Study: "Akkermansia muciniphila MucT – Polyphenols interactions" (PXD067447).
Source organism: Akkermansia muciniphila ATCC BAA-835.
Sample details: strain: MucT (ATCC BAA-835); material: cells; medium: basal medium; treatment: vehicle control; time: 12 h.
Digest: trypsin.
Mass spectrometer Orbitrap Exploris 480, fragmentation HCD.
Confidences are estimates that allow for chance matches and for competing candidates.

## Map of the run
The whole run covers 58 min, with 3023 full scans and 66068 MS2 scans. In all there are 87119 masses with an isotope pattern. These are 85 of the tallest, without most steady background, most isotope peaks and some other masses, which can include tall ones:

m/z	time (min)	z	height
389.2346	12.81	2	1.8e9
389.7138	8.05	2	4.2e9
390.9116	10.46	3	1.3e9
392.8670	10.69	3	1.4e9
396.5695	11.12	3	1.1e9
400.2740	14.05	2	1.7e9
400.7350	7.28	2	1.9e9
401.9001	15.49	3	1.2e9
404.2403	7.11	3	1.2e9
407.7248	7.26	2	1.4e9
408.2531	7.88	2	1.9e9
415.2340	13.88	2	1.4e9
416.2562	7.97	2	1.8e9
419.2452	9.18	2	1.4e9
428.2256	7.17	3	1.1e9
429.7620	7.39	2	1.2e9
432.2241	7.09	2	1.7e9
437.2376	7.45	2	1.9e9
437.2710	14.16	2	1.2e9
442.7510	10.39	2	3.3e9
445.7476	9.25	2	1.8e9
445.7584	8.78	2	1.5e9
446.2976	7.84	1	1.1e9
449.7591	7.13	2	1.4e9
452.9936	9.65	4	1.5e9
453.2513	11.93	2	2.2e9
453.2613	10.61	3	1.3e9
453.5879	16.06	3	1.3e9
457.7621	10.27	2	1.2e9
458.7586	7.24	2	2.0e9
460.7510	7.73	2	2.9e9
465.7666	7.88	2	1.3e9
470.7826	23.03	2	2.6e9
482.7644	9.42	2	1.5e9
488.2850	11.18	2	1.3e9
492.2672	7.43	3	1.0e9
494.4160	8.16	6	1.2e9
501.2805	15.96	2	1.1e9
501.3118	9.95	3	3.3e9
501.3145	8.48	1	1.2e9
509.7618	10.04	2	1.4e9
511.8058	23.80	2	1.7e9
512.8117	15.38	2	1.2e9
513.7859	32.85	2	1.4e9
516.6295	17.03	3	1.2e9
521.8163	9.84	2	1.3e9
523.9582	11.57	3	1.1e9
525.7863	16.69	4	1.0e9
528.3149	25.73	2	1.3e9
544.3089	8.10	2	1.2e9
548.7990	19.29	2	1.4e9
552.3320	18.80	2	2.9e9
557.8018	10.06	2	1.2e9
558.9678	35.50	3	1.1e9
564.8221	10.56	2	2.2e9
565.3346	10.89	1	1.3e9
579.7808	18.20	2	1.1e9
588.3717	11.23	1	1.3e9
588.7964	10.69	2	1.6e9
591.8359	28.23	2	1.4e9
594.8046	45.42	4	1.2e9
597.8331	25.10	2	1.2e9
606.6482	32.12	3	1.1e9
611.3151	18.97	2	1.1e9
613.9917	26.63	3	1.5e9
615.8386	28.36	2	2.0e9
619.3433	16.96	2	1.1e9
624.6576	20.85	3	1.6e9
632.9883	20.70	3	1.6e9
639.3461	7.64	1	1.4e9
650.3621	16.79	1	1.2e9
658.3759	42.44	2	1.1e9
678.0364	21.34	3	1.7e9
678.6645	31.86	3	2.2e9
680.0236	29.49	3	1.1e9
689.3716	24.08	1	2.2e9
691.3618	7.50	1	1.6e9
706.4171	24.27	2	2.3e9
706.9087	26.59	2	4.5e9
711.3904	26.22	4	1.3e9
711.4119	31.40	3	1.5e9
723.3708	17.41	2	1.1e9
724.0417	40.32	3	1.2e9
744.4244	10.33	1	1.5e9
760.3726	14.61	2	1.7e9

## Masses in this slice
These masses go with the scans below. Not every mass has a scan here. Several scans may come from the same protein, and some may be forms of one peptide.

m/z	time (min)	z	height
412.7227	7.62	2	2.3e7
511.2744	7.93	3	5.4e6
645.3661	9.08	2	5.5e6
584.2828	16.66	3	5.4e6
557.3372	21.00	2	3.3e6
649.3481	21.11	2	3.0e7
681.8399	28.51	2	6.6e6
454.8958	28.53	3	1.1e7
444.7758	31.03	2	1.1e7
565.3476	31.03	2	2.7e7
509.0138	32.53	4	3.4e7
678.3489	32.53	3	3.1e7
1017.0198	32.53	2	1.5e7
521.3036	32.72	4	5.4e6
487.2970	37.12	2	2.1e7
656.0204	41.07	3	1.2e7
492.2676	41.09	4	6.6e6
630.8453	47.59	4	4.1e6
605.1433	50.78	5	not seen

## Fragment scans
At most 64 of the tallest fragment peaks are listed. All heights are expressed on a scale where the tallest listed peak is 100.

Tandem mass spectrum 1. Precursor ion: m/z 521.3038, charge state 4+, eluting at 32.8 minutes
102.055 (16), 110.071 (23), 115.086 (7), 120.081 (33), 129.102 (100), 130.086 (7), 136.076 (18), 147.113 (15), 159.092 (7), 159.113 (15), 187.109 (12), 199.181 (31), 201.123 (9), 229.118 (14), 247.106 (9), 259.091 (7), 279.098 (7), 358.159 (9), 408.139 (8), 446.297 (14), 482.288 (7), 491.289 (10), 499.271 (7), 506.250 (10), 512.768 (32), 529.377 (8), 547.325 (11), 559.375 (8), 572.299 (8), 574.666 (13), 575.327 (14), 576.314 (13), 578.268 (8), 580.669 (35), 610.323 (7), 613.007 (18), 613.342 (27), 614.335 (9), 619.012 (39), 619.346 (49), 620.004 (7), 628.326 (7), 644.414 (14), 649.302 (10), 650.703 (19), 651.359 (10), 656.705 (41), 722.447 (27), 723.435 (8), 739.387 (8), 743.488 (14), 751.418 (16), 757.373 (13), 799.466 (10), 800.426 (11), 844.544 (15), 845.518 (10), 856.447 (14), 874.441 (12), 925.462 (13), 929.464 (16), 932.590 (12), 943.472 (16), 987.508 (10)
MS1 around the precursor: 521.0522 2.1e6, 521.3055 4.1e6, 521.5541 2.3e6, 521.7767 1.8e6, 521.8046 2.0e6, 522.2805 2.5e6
What each peak is: nothing assigned
Candidate sequences: no confident match

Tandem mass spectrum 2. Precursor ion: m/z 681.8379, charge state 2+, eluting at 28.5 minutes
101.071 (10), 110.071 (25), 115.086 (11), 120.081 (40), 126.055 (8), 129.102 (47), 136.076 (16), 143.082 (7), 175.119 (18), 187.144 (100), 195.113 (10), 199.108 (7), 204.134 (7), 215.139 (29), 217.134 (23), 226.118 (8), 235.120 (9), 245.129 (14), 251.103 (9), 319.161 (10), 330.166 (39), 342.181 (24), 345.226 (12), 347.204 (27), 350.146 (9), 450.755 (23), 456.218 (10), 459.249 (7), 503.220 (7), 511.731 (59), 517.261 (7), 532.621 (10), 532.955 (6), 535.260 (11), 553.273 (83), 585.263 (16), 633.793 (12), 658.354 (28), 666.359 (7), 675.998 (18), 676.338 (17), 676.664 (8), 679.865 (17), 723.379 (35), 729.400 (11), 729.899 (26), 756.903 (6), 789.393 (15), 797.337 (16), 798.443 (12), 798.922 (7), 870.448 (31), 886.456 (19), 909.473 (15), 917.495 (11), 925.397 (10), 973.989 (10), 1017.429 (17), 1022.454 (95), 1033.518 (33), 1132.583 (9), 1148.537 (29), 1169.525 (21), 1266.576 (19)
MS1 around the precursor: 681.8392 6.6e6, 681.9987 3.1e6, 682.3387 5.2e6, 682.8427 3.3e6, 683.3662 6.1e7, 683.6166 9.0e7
What each peak is: 204.134 (y2); 319.161 (y3); 456.218 (y4); 553.273 (y5); 666.359 (y6); 723.379 (y7); 870.448 (y8); 1033.518 (y9); 517.261 (y9++); 1148.537 (y10); 215.139 (b2); 330.166 (b3); 129.102 (y1-H2O); 535.260 (y5-H2O); 187.144 (a2); 350.146 (int PHD); 110.071 (imm(H)); 120.081 (imm(F)); 136.076 (imm(Y))
Candidate sequences: {"TLDYFGLPHDGK": "very strong"}
From: NADH-quinone oxidoreductase subunit H (nuoH, B2ULY6)

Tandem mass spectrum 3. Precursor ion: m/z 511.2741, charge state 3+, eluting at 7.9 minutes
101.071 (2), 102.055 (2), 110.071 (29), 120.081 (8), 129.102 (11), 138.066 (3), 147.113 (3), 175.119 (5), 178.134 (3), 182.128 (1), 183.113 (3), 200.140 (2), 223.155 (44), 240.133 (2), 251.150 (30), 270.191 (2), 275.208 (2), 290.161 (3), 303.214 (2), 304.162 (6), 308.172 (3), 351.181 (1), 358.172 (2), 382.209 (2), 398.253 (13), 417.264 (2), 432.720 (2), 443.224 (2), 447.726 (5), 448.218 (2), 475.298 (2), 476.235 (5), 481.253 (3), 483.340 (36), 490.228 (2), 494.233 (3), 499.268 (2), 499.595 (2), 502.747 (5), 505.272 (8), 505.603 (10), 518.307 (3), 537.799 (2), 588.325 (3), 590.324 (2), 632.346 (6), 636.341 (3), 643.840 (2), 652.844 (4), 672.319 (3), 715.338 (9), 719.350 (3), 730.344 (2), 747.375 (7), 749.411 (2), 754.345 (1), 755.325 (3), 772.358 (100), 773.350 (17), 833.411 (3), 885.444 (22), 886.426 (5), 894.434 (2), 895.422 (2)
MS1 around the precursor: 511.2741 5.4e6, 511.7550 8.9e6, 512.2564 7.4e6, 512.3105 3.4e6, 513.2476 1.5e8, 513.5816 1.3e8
What each peak is: 175.119 (y1); 475.298 (y4); 590.324 (y5); 833.411 (y7); 481.253 (y8++); 537.799 (y9++); 588.325 (y10++); 652.844 (y11++); 643.840 (b11++); 351.181 (y6-NH3++); 101.071 (a1); 200.140 (a2); 505.272 (precursor-H2O+++); 505.603 (precursor-NH3+++); 102.055 (imm(E))
Candidate sequences: {"QVETLKDQDKTAR": "strong"}
From: DNA 3'-5' helicase (Amuc_1075, B2UR16)
Probable second peptide in the scan: HIGPQGEER (2+, m/z 511.76): 251.150 (b2); 304.162 (y2); 308.172 (b3); 490.228 (y4); 715.338 (y6); 719.350 (b7); 772.358 (y7); 885.444 (y8)

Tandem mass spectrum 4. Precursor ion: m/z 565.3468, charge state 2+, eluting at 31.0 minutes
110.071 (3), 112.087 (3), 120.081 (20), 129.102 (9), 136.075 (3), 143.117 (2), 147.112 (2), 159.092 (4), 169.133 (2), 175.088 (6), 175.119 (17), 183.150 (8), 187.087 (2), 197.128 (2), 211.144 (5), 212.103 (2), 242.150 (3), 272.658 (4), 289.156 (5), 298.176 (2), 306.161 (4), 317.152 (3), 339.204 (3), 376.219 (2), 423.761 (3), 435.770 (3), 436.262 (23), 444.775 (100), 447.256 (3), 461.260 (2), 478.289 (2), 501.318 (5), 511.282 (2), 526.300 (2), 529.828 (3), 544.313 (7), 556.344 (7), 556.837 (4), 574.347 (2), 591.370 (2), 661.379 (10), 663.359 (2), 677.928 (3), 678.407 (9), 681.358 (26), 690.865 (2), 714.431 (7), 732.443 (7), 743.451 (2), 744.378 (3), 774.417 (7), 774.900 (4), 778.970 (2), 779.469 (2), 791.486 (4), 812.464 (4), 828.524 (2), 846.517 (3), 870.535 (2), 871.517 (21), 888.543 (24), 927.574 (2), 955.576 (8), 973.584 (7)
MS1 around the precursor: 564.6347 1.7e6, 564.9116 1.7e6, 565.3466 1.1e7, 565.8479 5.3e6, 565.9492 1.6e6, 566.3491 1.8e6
What each peak is: 175.119 (y1); 478.289 (y3); 591.370 (y4); 678.407 (y5); 791.486 (y6); 888.543 (y7); 444.775 (y7++); 501.318 (y8++); 529.828 (y9++); 242.150 (b3); 339.204 (b4); 955.576 (b9); 461.260 (y3-NH3); 574.347 (y4-NH3); 661.379 (y5-NH3); 870.535 (y7-H2O); 871.517 (y7-NH3); 435.770 (y7-H2O++); 436.262 (y7-NH3++); 927.574 (a9); 556.344 (precursor-H2O++); 556.837 (precursor-NH3++); 183.150 (int IP-CO); 211.144 (int IP); 298.176 (int PLS); 714.431 (int PLSIFR); 112.087 (imm(R-NH3)); 120.081 (imm(F))
Candidate sequences: {"AGIPLSIFRR": "very strong"}
From: NADH-quinone oxidoreductase subunit H (nuoH, B2ULY6)

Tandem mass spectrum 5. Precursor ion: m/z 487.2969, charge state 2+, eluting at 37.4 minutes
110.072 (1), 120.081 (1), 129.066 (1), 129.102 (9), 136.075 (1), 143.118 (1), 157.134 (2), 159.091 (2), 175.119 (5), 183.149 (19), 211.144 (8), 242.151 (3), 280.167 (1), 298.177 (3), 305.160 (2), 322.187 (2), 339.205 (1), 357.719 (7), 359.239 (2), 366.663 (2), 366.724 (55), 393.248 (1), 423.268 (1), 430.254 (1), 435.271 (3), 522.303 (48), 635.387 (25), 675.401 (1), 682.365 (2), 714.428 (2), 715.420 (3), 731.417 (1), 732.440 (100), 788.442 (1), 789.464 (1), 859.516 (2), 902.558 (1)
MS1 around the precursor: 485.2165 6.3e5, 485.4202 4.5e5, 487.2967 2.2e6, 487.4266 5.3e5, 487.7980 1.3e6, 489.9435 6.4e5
Compared with scan 4, this peptide measures about 156.10 Da lighter. The peaks in common include scan 4's b3, b4 and y1. Moved by the same mass: scan 4's y3 to 322.187 (y2 here), y4 to 435.271 (y3 here), y5 to 522.303 (y4 here), y6 to 635.387 (y5 here), y7 to 732.440 (y6 here).
What each peak is: 175.119 (y1); 322.187 (y2); 435.271 (y3); 522.303 (y4); 635.387 (y5); 732.440 (y6); 366.724 (y6++); 423.268 (y7++); 129.066 (b2); 242.151 (b3); 339.205 (b4); 305.160 (y2-NH3); 714.428 (y6-H2O); 715.420 (y6-NH3); 357.719 (y6-H2O++); 183.149 (int IP-CO); 211.144 (int IP); 280.167 (int PLS-H2O); 298.177 (int PLS); 120.081 (imm(F))
Candidate sequences: {"AGIPLSIFR": "very strong"}
From: NADH-quinone oxidoreductase subunit H (nuoH, B2ULY6)

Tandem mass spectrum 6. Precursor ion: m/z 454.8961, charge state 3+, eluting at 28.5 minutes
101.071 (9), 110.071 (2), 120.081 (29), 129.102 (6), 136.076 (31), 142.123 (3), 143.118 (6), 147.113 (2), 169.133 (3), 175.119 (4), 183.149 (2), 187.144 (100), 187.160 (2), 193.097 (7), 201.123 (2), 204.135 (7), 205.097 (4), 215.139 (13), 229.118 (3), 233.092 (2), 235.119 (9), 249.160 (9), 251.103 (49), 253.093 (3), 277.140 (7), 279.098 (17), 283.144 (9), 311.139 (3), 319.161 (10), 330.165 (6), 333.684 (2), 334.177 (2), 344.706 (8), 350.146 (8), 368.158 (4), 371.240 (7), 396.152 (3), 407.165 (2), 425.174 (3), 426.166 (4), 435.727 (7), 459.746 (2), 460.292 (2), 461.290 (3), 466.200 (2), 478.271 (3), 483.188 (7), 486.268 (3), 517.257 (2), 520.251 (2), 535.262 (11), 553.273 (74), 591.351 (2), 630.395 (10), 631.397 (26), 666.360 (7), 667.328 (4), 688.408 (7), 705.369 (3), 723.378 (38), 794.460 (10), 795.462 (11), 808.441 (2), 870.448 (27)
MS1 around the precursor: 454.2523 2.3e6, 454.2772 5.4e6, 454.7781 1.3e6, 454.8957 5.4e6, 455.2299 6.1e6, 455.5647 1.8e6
The same neutral mass as scan 2, in a different charge state and at about the same time. Shared peaks include scan 2's b3, y2, y3, y5, y6, y7, y8 and y9++.
What each peak is: 147.113 (y1); 204.135 (y2); 319.161 (y3); 553.273 (y5); 277.140 (y5++); 666.360 (y6); 333.684 (y6++); 723.378 (y7); 870.448 (y8); 435.727 (y8++); 517.257 (y9++); 215.139 (b2); 330.165 (b3); 129.102 (y1-H2O); 535.262 (y5-H2O); 705.369 (y7-H2O); 187.144 (a2); 201.123 (int LD-CO); 205.097 (int FG); 229.118 (int LD); 235.119 (int PH); 251.103 (int DY-CO); 253.093 (int HD); 279.098 (int DY); 283.144 (int YF-CO); 311.139 (int YF); 350.146 (int PHD); 368.158 (int YFG); 407.165 (int PHDG); 426.166 (int DYF); 483.188 (int DYFG); 110.071 (imm(H)); 120.081 (imm(F)); 136.076 (imm(Y))
Candidate sequences: {"TLDYFGLPHDGK": "very strong"}
From: NADH-quinone oxidoreductase subunit H (nuoH, B2ULY6)

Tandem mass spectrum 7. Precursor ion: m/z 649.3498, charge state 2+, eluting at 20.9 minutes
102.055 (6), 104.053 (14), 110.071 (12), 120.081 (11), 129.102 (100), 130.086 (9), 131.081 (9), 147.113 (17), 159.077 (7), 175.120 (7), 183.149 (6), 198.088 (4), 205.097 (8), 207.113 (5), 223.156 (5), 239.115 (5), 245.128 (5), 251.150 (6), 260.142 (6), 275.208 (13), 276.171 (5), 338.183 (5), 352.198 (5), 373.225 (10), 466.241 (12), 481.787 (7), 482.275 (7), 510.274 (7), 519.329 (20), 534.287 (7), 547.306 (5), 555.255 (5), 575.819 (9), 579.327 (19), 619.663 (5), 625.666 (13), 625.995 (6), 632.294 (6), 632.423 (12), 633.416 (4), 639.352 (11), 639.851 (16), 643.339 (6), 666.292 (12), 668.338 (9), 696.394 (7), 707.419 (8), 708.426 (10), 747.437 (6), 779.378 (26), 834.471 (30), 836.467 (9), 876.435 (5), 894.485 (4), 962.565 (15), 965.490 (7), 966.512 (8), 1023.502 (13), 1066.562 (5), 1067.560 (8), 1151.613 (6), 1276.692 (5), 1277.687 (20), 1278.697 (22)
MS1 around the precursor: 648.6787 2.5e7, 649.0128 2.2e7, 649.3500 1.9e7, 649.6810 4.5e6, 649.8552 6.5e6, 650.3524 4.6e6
What each peak is: 147.113 (y1); 275.208 (y2); 519.329 (y4); 747.437 (y6); 834.471 (y7); 962.565 (y8); 481.787 (y8++); 547.306 (y9++); 575.819 (y10++); 205.097 (b2); 666.292 (b6); 779.378 (b7); 876.435 (b8); 1023.502 (b9); 129.102 (y1-H2O); 130.086 (y1-NH3); 373.225 (int PFK); 104.053 (imm(M)); 120.081 (imm(F))
Candidate sequences: {"FGMKSDLPFKK": "strong"}
From: NADH-quinone oxidoreductase subunit H (nuoH, B2ULY6)
Probable second peptide in the scan: ASGTTHLPLTEEKIQYR (3+, m/z 648.68): 159.077 (b2); 175.120 (y1); 338.183 (y2); 466.241 (y3); 555.255 (b6); 579.327 (y4); 668.338 (b7); 707.419 (y5); 836.467 (y6); 1276.692 (y10)

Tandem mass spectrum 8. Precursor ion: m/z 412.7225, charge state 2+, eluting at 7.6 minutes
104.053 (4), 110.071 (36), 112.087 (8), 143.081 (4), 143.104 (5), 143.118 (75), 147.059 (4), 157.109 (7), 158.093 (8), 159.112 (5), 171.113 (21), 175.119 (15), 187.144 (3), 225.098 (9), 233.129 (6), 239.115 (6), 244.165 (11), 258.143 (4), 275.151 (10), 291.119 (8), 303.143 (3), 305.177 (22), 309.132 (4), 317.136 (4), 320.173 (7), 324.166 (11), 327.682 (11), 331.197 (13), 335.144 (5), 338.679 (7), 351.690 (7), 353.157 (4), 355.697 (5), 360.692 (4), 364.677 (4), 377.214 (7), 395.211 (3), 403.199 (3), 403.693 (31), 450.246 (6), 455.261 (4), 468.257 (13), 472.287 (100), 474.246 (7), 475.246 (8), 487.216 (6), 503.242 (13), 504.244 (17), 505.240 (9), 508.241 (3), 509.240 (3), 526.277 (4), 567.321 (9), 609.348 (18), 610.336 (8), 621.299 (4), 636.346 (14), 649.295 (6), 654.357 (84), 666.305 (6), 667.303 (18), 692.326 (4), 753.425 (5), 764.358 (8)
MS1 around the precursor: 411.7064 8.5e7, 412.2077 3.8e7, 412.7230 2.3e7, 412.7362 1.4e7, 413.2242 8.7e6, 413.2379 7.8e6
What each peak is: 175.119 (y1); 472.287 (y4); 609.348 (y5); 305.177 (y5++); 355.697 (y6++); 353.157 (b3); 157.109 (y1-H2O); 158.093 (y1-NH3); 455.261 (y4-NH3); 335.144 (b3-H2O); 110.071 (imm(H)); 112.087 (imm(R-NH3))
Candidate sequences: {"NTHPSLR": "strong"}
From: DUF4381 domain-containing protein (Amuc_1779, B2UMP1)
Probable second peptide in the scan: AVSVHSPK (2+, m/z 412.74): 171.113 (b2); 244.165 (y2); 258.143 (b3); 331.197 (y3); 468.257 (y4); 567.321 (y5); 654.357 (y6); 753.425 (y7)

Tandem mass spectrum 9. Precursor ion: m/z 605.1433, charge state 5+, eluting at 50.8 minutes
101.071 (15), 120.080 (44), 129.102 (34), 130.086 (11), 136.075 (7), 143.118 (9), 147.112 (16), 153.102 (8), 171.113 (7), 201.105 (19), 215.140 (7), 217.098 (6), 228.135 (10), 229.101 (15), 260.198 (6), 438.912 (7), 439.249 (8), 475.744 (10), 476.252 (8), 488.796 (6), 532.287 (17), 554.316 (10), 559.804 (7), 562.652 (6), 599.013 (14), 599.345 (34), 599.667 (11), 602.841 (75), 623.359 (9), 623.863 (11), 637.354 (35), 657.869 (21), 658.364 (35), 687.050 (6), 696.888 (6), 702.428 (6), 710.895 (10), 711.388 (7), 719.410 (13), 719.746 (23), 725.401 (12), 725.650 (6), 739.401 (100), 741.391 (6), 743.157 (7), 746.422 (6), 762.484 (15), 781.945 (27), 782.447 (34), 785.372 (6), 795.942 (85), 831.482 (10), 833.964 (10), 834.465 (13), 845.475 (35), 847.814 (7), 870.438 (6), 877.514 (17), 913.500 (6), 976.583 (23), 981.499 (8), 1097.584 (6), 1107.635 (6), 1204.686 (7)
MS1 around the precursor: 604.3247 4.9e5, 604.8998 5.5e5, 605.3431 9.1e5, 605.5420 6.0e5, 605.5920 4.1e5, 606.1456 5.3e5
What each peak is: 147.112 (y1); 260.198 (y2); 762.484 (y7); 877.514 (y8); 976.583 (y9); 488.796 (y9++); 1107.635 (y10); 554.316 (y10++); 1204.686 (y11); 602.841 (y11++); 475.744 (b7++); 532.287 (b8++); 637.354 (b10++); 710.895 (b11++); 739.401 (b12++); 795.942 (b13++); 845.475 (b14++); 129.102 (y1-H2O); 130.086 (y1-NH3); 657.869 (y12-H2O++); 658.364 (y12-NH3++); 143.118 (int GL-CO); 171.113 (int GL); 201.105 (int PM-CO); 228.135 (int VQ); 229.101 (int PM); 101.071 (imm(Q)); 120.080 (imm(F))
Candidate sequences: {"FFRLDRDIPIFGLVQPMVDGGKLFLK": "very strong"}
From: NADH-quinone oxidoreductase subunit H (nuoH, B2ULY6)

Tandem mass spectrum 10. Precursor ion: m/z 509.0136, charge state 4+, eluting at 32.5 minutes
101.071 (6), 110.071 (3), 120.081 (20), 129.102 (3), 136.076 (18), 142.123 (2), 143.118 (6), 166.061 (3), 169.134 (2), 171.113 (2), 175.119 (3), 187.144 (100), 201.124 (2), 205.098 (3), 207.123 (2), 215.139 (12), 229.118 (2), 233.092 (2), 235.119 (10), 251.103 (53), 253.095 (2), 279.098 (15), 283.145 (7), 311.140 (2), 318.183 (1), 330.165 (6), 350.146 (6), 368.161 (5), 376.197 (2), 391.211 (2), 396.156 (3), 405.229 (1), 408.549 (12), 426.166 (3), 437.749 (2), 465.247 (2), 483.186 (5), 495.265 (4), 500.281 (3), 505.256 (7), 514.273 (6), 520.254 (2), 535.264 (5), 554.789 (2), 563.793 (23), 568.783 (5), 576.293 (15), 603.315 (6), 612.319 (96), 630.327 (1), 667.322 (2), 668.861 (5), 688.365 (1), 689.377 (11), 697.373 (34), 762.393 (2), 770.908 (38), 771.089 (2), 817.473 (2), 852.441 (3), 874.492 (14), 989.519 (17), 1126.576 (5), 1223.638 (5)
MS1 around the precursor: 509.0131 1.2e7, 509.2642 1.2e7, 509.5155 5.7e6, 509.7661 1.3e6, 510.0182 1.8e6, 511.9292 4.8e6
Against scan 6, the neutral mass is about 670.36 Da heavier. Shared peaks include scan 6's b2 and b3. Moved by the same mass, divided by the ion's charge: that scan's y1 to 817.473 (y7 here), y2 to 874.492 (y8 here), y3 to 989.519 (y9 here), y5 to 1223.638 (y11 here), y5++ to 612.319 (y11++ here).
What each peak is: 175.119 (y1); 391.211 (y3); 505.256 (y4); 576.293 (y5); 689.377 (y6); 817.473 (y7); 874.492 (y8); 437.749 (y8++); 989.519 (y9); 495.265 (y9++); 1126.576 (y10); 563.793 (y10++); 376.197 (y10+++); 1223.638 (y11); 612.319 (y11++); 408.549 (y11+++); 668.861 (y12++); 697.373 (y13++); 465.247 (y13+++); 770.908 (y14++); 514.273 (y14+++); 852.441 (y15++); 215.139 (b2); 330.165 (b3); 554.789 (y10-H2O++); 603.315 (y11-H2O++); 688.365 (y13-H2O++); 762.393 (y14-NH3++); 187.144 (a2); 143.118 (int GL-CO); 171.113 (int GL); 201.124 (int LD-CO); 205.098 (int FG); 207.123 (int PH-CO); 229.118 (int LD); 235.119 (int PH); 251.103 (int DY-CO); 253.095 (int HD); 279.098 (int DY); 283.145 (int YF-CO); 311.140 (int YF); 318.183 (int FGL); 350.146 (int PHD); 368.161 (int YFG); 426.166 (int DYF); 483.186 (int DYFG); 535.264 (int PHDGK); 110.071 (imm(H)); 120.081 (imm(F)); 136.076 (imm(Y))
Candidate sequences: {"TLDYFGLPHDGKIANLCR": "very strong"}
From: NADH-quinone oxidoreductase subunit H (nuoH, B2ULY6)

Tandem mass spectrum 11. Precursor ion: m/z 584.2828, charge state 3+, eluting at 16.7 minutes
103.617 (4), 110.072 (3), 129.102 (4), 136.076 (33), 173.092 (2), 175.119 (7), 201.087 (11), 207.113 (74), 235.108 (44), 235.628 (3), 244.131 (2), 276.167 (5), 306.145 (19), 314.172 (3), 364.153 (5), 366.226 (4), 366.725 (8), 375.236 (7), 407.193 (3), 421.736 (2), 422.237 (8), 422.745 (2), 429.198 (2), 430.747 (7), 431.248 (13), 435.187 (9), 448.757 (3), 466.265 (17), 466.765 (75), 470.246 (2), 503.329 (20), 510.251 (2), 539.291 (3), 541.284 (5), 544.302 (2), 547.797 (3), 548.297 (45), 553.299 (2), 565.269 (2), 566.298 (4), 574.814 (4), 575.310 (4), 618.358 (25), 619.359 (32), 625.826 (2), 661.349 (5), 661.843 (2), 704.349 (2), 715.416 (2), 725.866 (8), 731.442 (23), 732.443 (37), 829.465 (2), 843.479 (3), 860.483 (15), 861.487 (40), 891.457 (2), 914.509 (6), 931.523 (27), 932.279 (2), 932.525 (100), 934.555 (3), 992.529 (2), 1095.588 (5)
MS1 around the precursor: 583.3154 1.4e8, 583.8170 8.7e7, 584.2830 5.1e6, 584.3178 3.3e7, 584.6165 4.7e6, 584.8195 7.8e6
What each peak is: 175.119 (y1); 276.167 (y2); 470.246 (y4); 235.628 (y4++); 541.284 (y5); 704.349 (y6); 544.302 (y9++); 625.826 (y10++); 661.349 (y11++); 725.866 (y12++); 110.072 (imm(H)); 136.076 (imm(Y))
Candidate sequences: {"GGGEEAYRNLYAHGTR": "strong"}
From: NAD-dependent epimerase/dehydratase (Amuc_0069, B2ULC5)
Probable second peptide in the scan: AYAELDKVTR (2+, m/z 583.32): 235.108 (b2); 306.145 (b3); 375.236 (y3); 435.187 (b4); 503.329 (y4); 618.358 (y5); 731.442 (y6); 860.483 (y7); 931.523 (y8)

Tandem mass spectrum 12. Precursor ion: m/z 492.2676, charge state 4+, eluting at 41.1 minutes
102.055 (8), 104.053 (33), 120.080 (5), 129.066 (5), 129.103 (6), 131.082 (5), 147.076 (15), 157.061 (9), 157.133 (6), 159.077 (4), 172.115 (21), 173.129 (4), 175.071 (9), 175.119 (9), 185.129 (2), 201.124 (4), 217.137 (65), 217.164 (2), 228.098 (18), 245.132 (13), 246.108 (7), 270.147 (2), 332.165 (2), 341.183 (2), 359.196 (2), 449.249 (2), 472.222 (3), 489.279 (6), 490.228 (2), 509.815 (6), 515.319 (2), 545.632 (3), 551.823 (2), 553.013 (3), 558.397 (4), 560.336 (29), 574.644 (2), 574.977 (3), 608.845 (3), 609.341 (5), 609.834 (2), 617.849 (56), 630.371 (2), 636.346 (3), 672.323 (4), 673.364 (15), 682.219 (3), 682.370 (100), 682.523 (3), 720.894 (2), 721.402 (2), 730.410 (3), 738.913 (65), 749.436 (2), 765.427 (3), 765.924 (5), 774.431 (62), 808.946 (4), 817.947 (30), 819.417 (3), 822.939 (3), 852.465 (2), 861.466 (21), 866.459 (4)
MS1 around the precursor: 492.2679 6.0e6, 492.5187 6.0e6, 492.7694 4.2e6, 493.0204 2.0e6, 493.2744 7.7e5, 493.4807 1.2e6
What each peak is: 175.119 (y1); 489.279 (y4); 636.346 (y5); 749.436 (y6); 509.815 (y8++); 560.336 (y9++); 617.849 (y10++); 682.370 (y11++); 738.913 (y12++); 774.431 (y13++); 817.947 (y14++); 545.632 (y14+++); 861.466 (y15++); 574.644 (y15+++); 245.132 (b2); 332.165 (b3); 490.228 (b5); 551.823 (y9-NH3++); 608.845 (y10-H2O++); 609.341 (y10-NH3++); 673.364 (y11-H2O++); 765.427 (y13-H2O++); 765.924 (y13-NH3++); 808.946 (y14-H2O++); 852.465 (y15-H2O++); 472.222 (b5-H2O); 822.939 (b15-H2O++); 217.137 (a2); 131.082 (int SA-CO); 147.076 (int SS-CO); 157.061 (int SS-H2O); 157.133 (int AL-CO); 159.077 (int SA); 173.129 (int LS-CO); 175.071 (int SS); 185.129 (int AL); 201.124 (int LS); 228.098 (int SSA-H2O); 246.108 (int SSA); 102.055 (imm(E)); 104.053 (imm(M)); 120.080 (imm(F)); 574.977 (y15+++ isotope)
Candidate sequences: {"MLSSALEDTLRLFGKER": "very strong"}
From: DNA 3'-5' helicase (Amuc_1075, B2UR16)

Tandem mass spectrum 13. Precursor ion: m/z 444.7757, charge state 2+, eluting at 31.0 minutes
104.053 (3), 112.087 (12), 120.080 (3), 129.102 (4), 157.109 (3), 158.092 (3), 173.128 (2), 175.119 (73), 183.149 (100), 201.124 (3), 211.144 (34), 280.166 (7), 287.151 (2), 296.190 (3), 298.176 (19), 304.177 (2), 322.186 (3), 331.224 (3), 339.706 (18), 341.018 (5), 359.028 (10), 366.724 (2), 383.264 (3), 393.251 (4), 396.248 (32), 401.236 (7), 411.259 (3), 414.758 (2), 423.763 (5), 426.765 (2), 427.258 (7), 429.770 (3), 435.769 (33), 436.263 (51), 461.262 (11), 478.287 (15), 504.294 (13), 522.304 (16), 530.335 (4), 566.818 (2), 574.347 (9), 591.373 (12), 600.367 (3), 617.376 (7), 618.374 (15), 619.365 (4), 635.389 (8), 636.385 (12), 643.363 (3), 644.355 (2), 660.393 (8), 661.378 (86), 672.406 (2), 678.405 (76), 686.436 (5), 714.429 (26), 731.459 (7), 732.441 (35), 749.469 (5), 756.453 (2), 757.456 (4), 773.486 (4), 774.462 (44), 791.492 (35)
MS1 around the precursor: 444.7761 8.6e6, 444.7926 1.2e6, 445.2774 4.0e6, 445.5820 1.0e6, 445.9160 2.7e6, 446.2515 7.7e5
Compared with scan 4, this peptide measures about 241.14 Da lighter. The two peak together, so the shorter may have broken off the longer in the ion source. Shared peaks include scan 4's y1, y3, y4, y5 and y6. Shifted by that mass: scan 4's b9 to 714.429 (b6 here).
What each peak is: 175.119 (y1); 331.224 (y2); 478.287 (y3); 591.373 (y4); 296.190 (y4++); 678.405 (y5); 339.706 (y5++); 791.492 (y6); 396.248 (y6++); 211.144 (b2); 298.176 (b3); 411.259 (b4); 714.429 (b6); 157.109 (y1-H2O); 158.092 (y1-NH3); 461.262 (y3-NH3); 574.347 (y4-NH3); 660.393 (y5-H2O); 661.378 (y5-NH3); 774.462 (y6-NH3); 280.166 (b3-H2O); 393.251 (b4-H2O); 183.149 (a2); 383.264 (a4); 686.436 (a6); 435.769 (precursor-H2O++); 436.263 (precursor-NH3++); 173.128 (int LS-CO); 201.124 (int LS); 304.177 (int FR); 504.294 (int SIFR); 112.087 (imm(R-NH3)); 120.080 (imm(F))
Candidate sequences: {"PLSIFRR": "very strong"}
From: NADH-quinone oxidoreductase subunit H (nuoH, B2ULY6)

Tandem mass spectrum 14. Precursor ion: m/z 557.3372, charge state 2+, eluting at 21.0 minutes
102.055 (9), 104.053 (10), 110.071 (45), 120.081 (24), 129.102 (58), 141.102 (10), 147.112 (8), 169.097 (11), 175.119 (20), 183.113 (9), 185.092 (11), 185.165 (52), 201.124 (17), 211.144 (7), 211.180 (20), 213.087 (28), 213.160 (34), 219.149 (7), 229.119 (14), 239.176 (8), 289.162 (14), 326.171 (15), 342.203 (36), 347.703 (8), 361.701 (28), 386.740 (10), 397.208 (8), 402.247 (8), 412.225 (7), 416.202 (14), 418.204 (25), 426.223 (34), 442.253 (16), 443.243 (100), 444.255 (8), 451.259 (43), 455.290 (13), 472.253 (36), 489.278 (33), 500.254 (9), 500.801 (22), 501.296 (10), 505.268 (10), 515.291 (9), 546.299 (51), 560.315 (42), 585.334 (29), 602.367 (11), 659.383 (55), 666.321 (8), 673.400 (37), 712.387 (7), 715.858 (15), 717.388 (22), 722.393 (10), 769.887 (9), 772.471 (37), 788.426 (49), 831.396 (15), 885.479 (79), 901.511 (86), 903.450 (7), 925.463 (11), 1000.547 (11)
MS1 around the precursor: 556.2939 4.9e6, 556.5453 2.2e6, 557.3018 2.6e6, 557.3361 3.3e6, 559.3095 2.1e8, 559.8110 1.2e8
What each peak is: 175.119 (y1); 289.162 (y3); 418.204 (y4); 546.299 (y5); 659.383 (y6); 772.471 (y7); 386.740 (y7++); 901.511 (y8); 451.259 (y8++); 213.160 (b2); 342.203 (b3); 455.290 (b4); 442.253 (y8-H2O++); 185.165 (a2); 102.055 (imm(E))
Candidate sequences: {"LVELLKEGGR": "very strong"}
From: DNA 3'-5' helicase (Amuc_1075, B2UR16)

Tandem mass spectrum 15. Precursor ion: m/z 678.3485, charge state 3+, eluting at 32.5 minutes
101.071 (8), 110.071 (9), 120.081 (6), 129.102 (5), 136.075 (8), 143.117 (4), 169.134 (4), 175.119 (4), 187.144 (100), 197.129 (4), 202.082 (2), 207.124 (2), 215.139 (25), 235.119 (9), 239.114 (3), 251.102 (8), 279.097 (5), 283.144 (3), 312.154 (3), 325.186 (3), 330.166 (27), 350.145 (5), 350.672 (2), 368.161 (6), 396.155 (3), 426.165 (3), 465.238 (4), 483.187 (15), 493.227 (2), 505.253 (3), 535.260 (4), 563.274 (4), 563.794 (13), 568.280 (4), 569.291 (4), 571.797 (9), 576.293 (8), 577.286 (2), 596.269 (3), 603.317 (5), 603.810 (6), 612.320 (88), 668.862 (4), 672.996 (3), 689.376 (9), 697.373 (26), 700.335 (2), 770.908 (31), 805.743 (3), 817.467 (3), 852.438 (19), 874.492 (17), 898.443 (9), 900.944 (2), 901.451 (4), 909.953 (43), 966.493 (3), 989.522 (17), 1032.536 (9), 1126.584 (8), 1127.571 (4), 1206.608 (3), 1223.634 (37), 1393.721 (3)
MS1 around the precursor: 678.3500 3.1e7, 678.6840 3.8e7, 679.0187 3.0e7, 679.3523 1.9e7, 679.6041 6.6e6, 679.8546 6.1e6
Same neutral mass as scan 10, in a different charge state and at about the same time. Shared peaks include scan 10's y10, y10++, y11, y11++, y12++, y13++, y14++ and y15++.
What each peak is: 175.119 (y1); 505.253 (y4); 576.293 (y5); 689.376 (y6); 817.467 (y7); 874.492 (y8); 989.522 (y9); 1126.584 (y10); 563.794 (y10++); 1223.634 (y11); 612.320 (y11++); 668.862 (y12++); 697.373 (y13++); 770.908 (y14++); 852.438 (y15++); 909.953 (y16++); 966.493 (y17++); 215.139 (b2); 330.166 (b3); 493.227 (b4); 1206.608 (y11-NH3); 603.317 (y11-H2O++); 603.810 (y11-NH3++); 900.944 (y16-H2O++); 197.129 (b2-H2O); 312.154 (b3-H2O); 187.144 (a2); 465.238 (a4); 207.124 (int PH-CO); 235.119 (int PH); 251.102 (int DY-CO); 279.097 (int DY); 350.145 (int PHD); 368.161 (int YFG); 426.165 (int DYF); 483.187 (int DYFG); 535.260 (int PHDGK); 110.071 (imm(H)); 120.081 (imm(F)); 136.075 (imm(Y)); 901.451 (y16-H2O++ isotope)
Candidate sequences: {"TLDYFGLPHDGKIANLCR": "very strong"}
From: NADH-quinone oxidoreductase subunit H (nuoH, B2ULY6)

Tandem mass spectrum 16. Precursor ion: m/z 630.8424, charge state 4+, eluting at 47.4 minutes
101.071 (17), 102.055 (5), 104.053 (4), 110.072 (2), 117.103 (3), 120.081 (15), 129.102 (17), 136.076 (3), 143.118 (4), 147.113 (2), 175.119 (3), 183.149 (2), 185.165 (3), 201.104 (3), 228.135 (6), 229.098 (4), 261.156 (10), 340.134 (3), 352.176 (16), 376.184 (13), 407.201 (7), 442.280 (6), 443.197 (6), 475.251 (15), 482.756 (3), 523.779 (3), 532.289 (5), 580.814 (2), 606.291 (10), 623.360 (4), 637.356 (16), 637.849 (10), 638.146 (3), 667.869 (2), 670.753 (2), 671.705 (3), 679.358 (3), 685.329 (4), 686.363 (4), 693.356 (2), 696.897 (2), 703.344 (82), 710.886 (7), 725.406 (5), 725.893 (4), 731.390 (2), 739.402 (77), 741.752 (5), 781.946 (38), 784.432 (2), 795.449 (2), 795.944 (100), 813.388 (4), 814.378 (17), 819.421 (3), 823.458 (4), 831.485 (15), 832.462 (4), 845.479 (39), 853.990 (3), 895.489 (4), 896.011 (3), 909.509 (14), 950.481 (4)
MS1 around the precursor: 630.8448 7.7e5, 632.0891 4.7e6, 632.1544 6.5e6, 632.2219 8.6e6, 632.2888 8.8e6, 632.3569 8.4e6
Against scan 9, this peptide measures about 501.34 Da lighter. Shared peaks include scan 9's b8++, b10++, b11++, b12++, b13++, b14++ and y1. Shifted by that mass, divided by the ion's charge: scan 9's y8 to 376.184 (y4 here), y9 to 475.251 (y5 here), y10 to 606.291 (y6 here), y11 to 703.344 (y7 here), y11++ to 352.176 (y7++ here).
What each peak is: 147.113 (y1); 261.156 (y3); 376.184 (y4); 475.251 (y5); 606.291 (y6); 703.344 (y7); 352.176 (y7++); 679.358 (b5); 950.481 (b7); 532.289 (b8++); 580.814 (b9++); 637.356 (b10++); 710.886 (b11++); 739.402 (b12++); 795.944 (b13++); 845.479 (b14++); 909.509 (b15++); 129.102 (y1-H2O); 685.329 (y7-H2O); 813.388 (y8-H2O); 814.378 (y8-NH3); 407.201 (y8-H2O++); 523.779 (b8-NH3++); 228.135 (int VQ); 443.197 (int PMVD); 101.071 (imm(Q)); 104.053 (imm(M)); 120.081 (imm(F))
Candidate sequences: {"FFRLDRDIPIFGLVQPMVDGGK": "very strong"}
From: NADH-quinone oxidoreductase subunit H (nuoH, B2ULY6)

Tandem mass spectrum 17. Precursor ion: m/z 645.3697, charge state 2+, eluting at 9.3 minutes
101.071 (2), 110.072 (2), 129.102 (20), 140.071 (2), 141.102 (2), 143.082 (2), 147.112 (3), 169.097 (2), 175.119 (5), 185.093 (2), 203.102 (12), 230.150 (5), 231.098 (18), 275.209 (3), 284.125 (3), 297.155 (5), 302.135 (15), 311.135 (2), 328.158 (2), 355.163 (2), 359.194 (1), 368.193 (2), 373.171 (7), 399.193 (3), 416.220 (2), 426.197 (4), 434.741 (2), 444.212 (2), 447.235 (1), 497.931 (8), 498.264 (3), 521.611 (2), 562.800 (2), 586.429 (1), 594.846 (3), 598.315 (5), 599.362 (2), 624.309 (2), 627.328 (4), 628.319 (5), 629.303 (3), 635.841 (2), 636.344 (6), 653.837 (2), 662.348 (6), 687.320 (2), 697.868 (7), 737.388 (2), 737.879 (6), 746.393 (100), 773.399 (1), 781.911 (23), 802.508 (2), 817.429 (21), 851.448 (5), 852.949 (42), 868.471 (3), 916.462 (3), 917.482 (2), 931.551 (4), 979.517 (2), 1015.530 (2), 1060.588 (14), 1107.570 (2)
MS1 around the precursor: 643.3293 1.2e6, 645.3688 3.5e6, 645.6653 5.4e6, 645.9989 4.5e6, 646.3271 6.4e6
What each peak is: 147.112 (y1); 275.209 (y2); 586.429 (y5); 802.508 (y7); 931.551 (y8); 1060.588 (y9); 594.846 (y10++); 230.150 (b2); 359.194 (b3); 916.462 (b8); 1015.530 (b9); 129.102 (y1-H2O)
Candidate sequences: {"TKEETDLVVKK": "strong"}
From: DUF4381 domain-containing protein (Amuc_1779, B2UMP1)

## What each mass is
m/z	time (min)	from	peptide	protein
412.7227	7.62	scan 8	NTHPSLR	DUF4381 domain-containing protein (B2UMP1)
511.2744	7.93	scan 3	QVETLKDQDKTAR	DNA 3'-5' helicase (B2UR16)
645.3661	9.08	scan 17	TKEETDLVVKK	DUF4381 domain-containing protein (B2UMP1)
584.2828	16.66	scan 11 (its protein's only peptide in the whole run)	GGGEEAYRNLYAHGTR	NAD-dependent epimerase/dehydratase (B2ULC5) (rests on one peptide)
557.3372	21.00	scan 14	LVELLKEGGR	DNA 3'-5' helicase (B2UR16)
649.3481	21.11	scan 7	FGMKSDLPFKK	nuoH
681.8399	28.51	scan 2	TLDYFGLPHDGK	nuoH
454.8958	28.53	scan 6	TLDYFGLPHDGK	nuoH
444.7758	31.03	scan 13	PLSIFRR	nuoH
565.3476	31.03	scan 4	AGIPLSIFRR	nuoH
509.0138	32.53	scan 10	TLDYFGLPHDGKIANLCR	nuoH
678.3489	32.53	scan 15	TLDYFGLPHDGKIANLCR	nuoH
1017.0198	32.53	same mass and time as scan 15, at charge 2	TLDYFGLPHDGKIANLCR	nuoH
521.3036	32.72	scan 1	unknown	-
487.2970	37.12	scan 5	AGIPLSIFR	nuoH
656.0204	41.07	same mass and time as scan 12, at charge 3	MLSSALEDTLRLFGKER	DNA 3'-5' helicase (B2UR16)
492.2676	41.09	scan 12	MLSSALEDTLRLFGKER	DNA 3'-5' helicase (B2UR16)
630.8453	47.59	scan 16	FFRLDRDIPIFGLVQPMVDGGK	nuoH
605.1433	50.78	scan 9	FFRLDRDIPIFGLVQPMVDGGKLFLK	nuoH

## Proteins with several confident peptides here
- Scans 2, 4, 5, 6, 7, 9, 10, 13, 15 and 16: 8 peptides of NADH-quinone oxidoreductase subunit H (nuoH, B2ULY6). These scans cover residues 62-126 of its 422 residues.
- Scans 3, 12 and 14: 3 peptides of DNA 3'-5' helicase (Amuc_1075, B2UR16). These scans cover residues 1-17 and 208-230 of its 632 residues.
- Scans 8 and 17: 2 peptides of DUF4381 domain-containing protein (Amuc_1779, B2UMP1). These scans cover residues 88-94 and 186-196 of its 204 residues.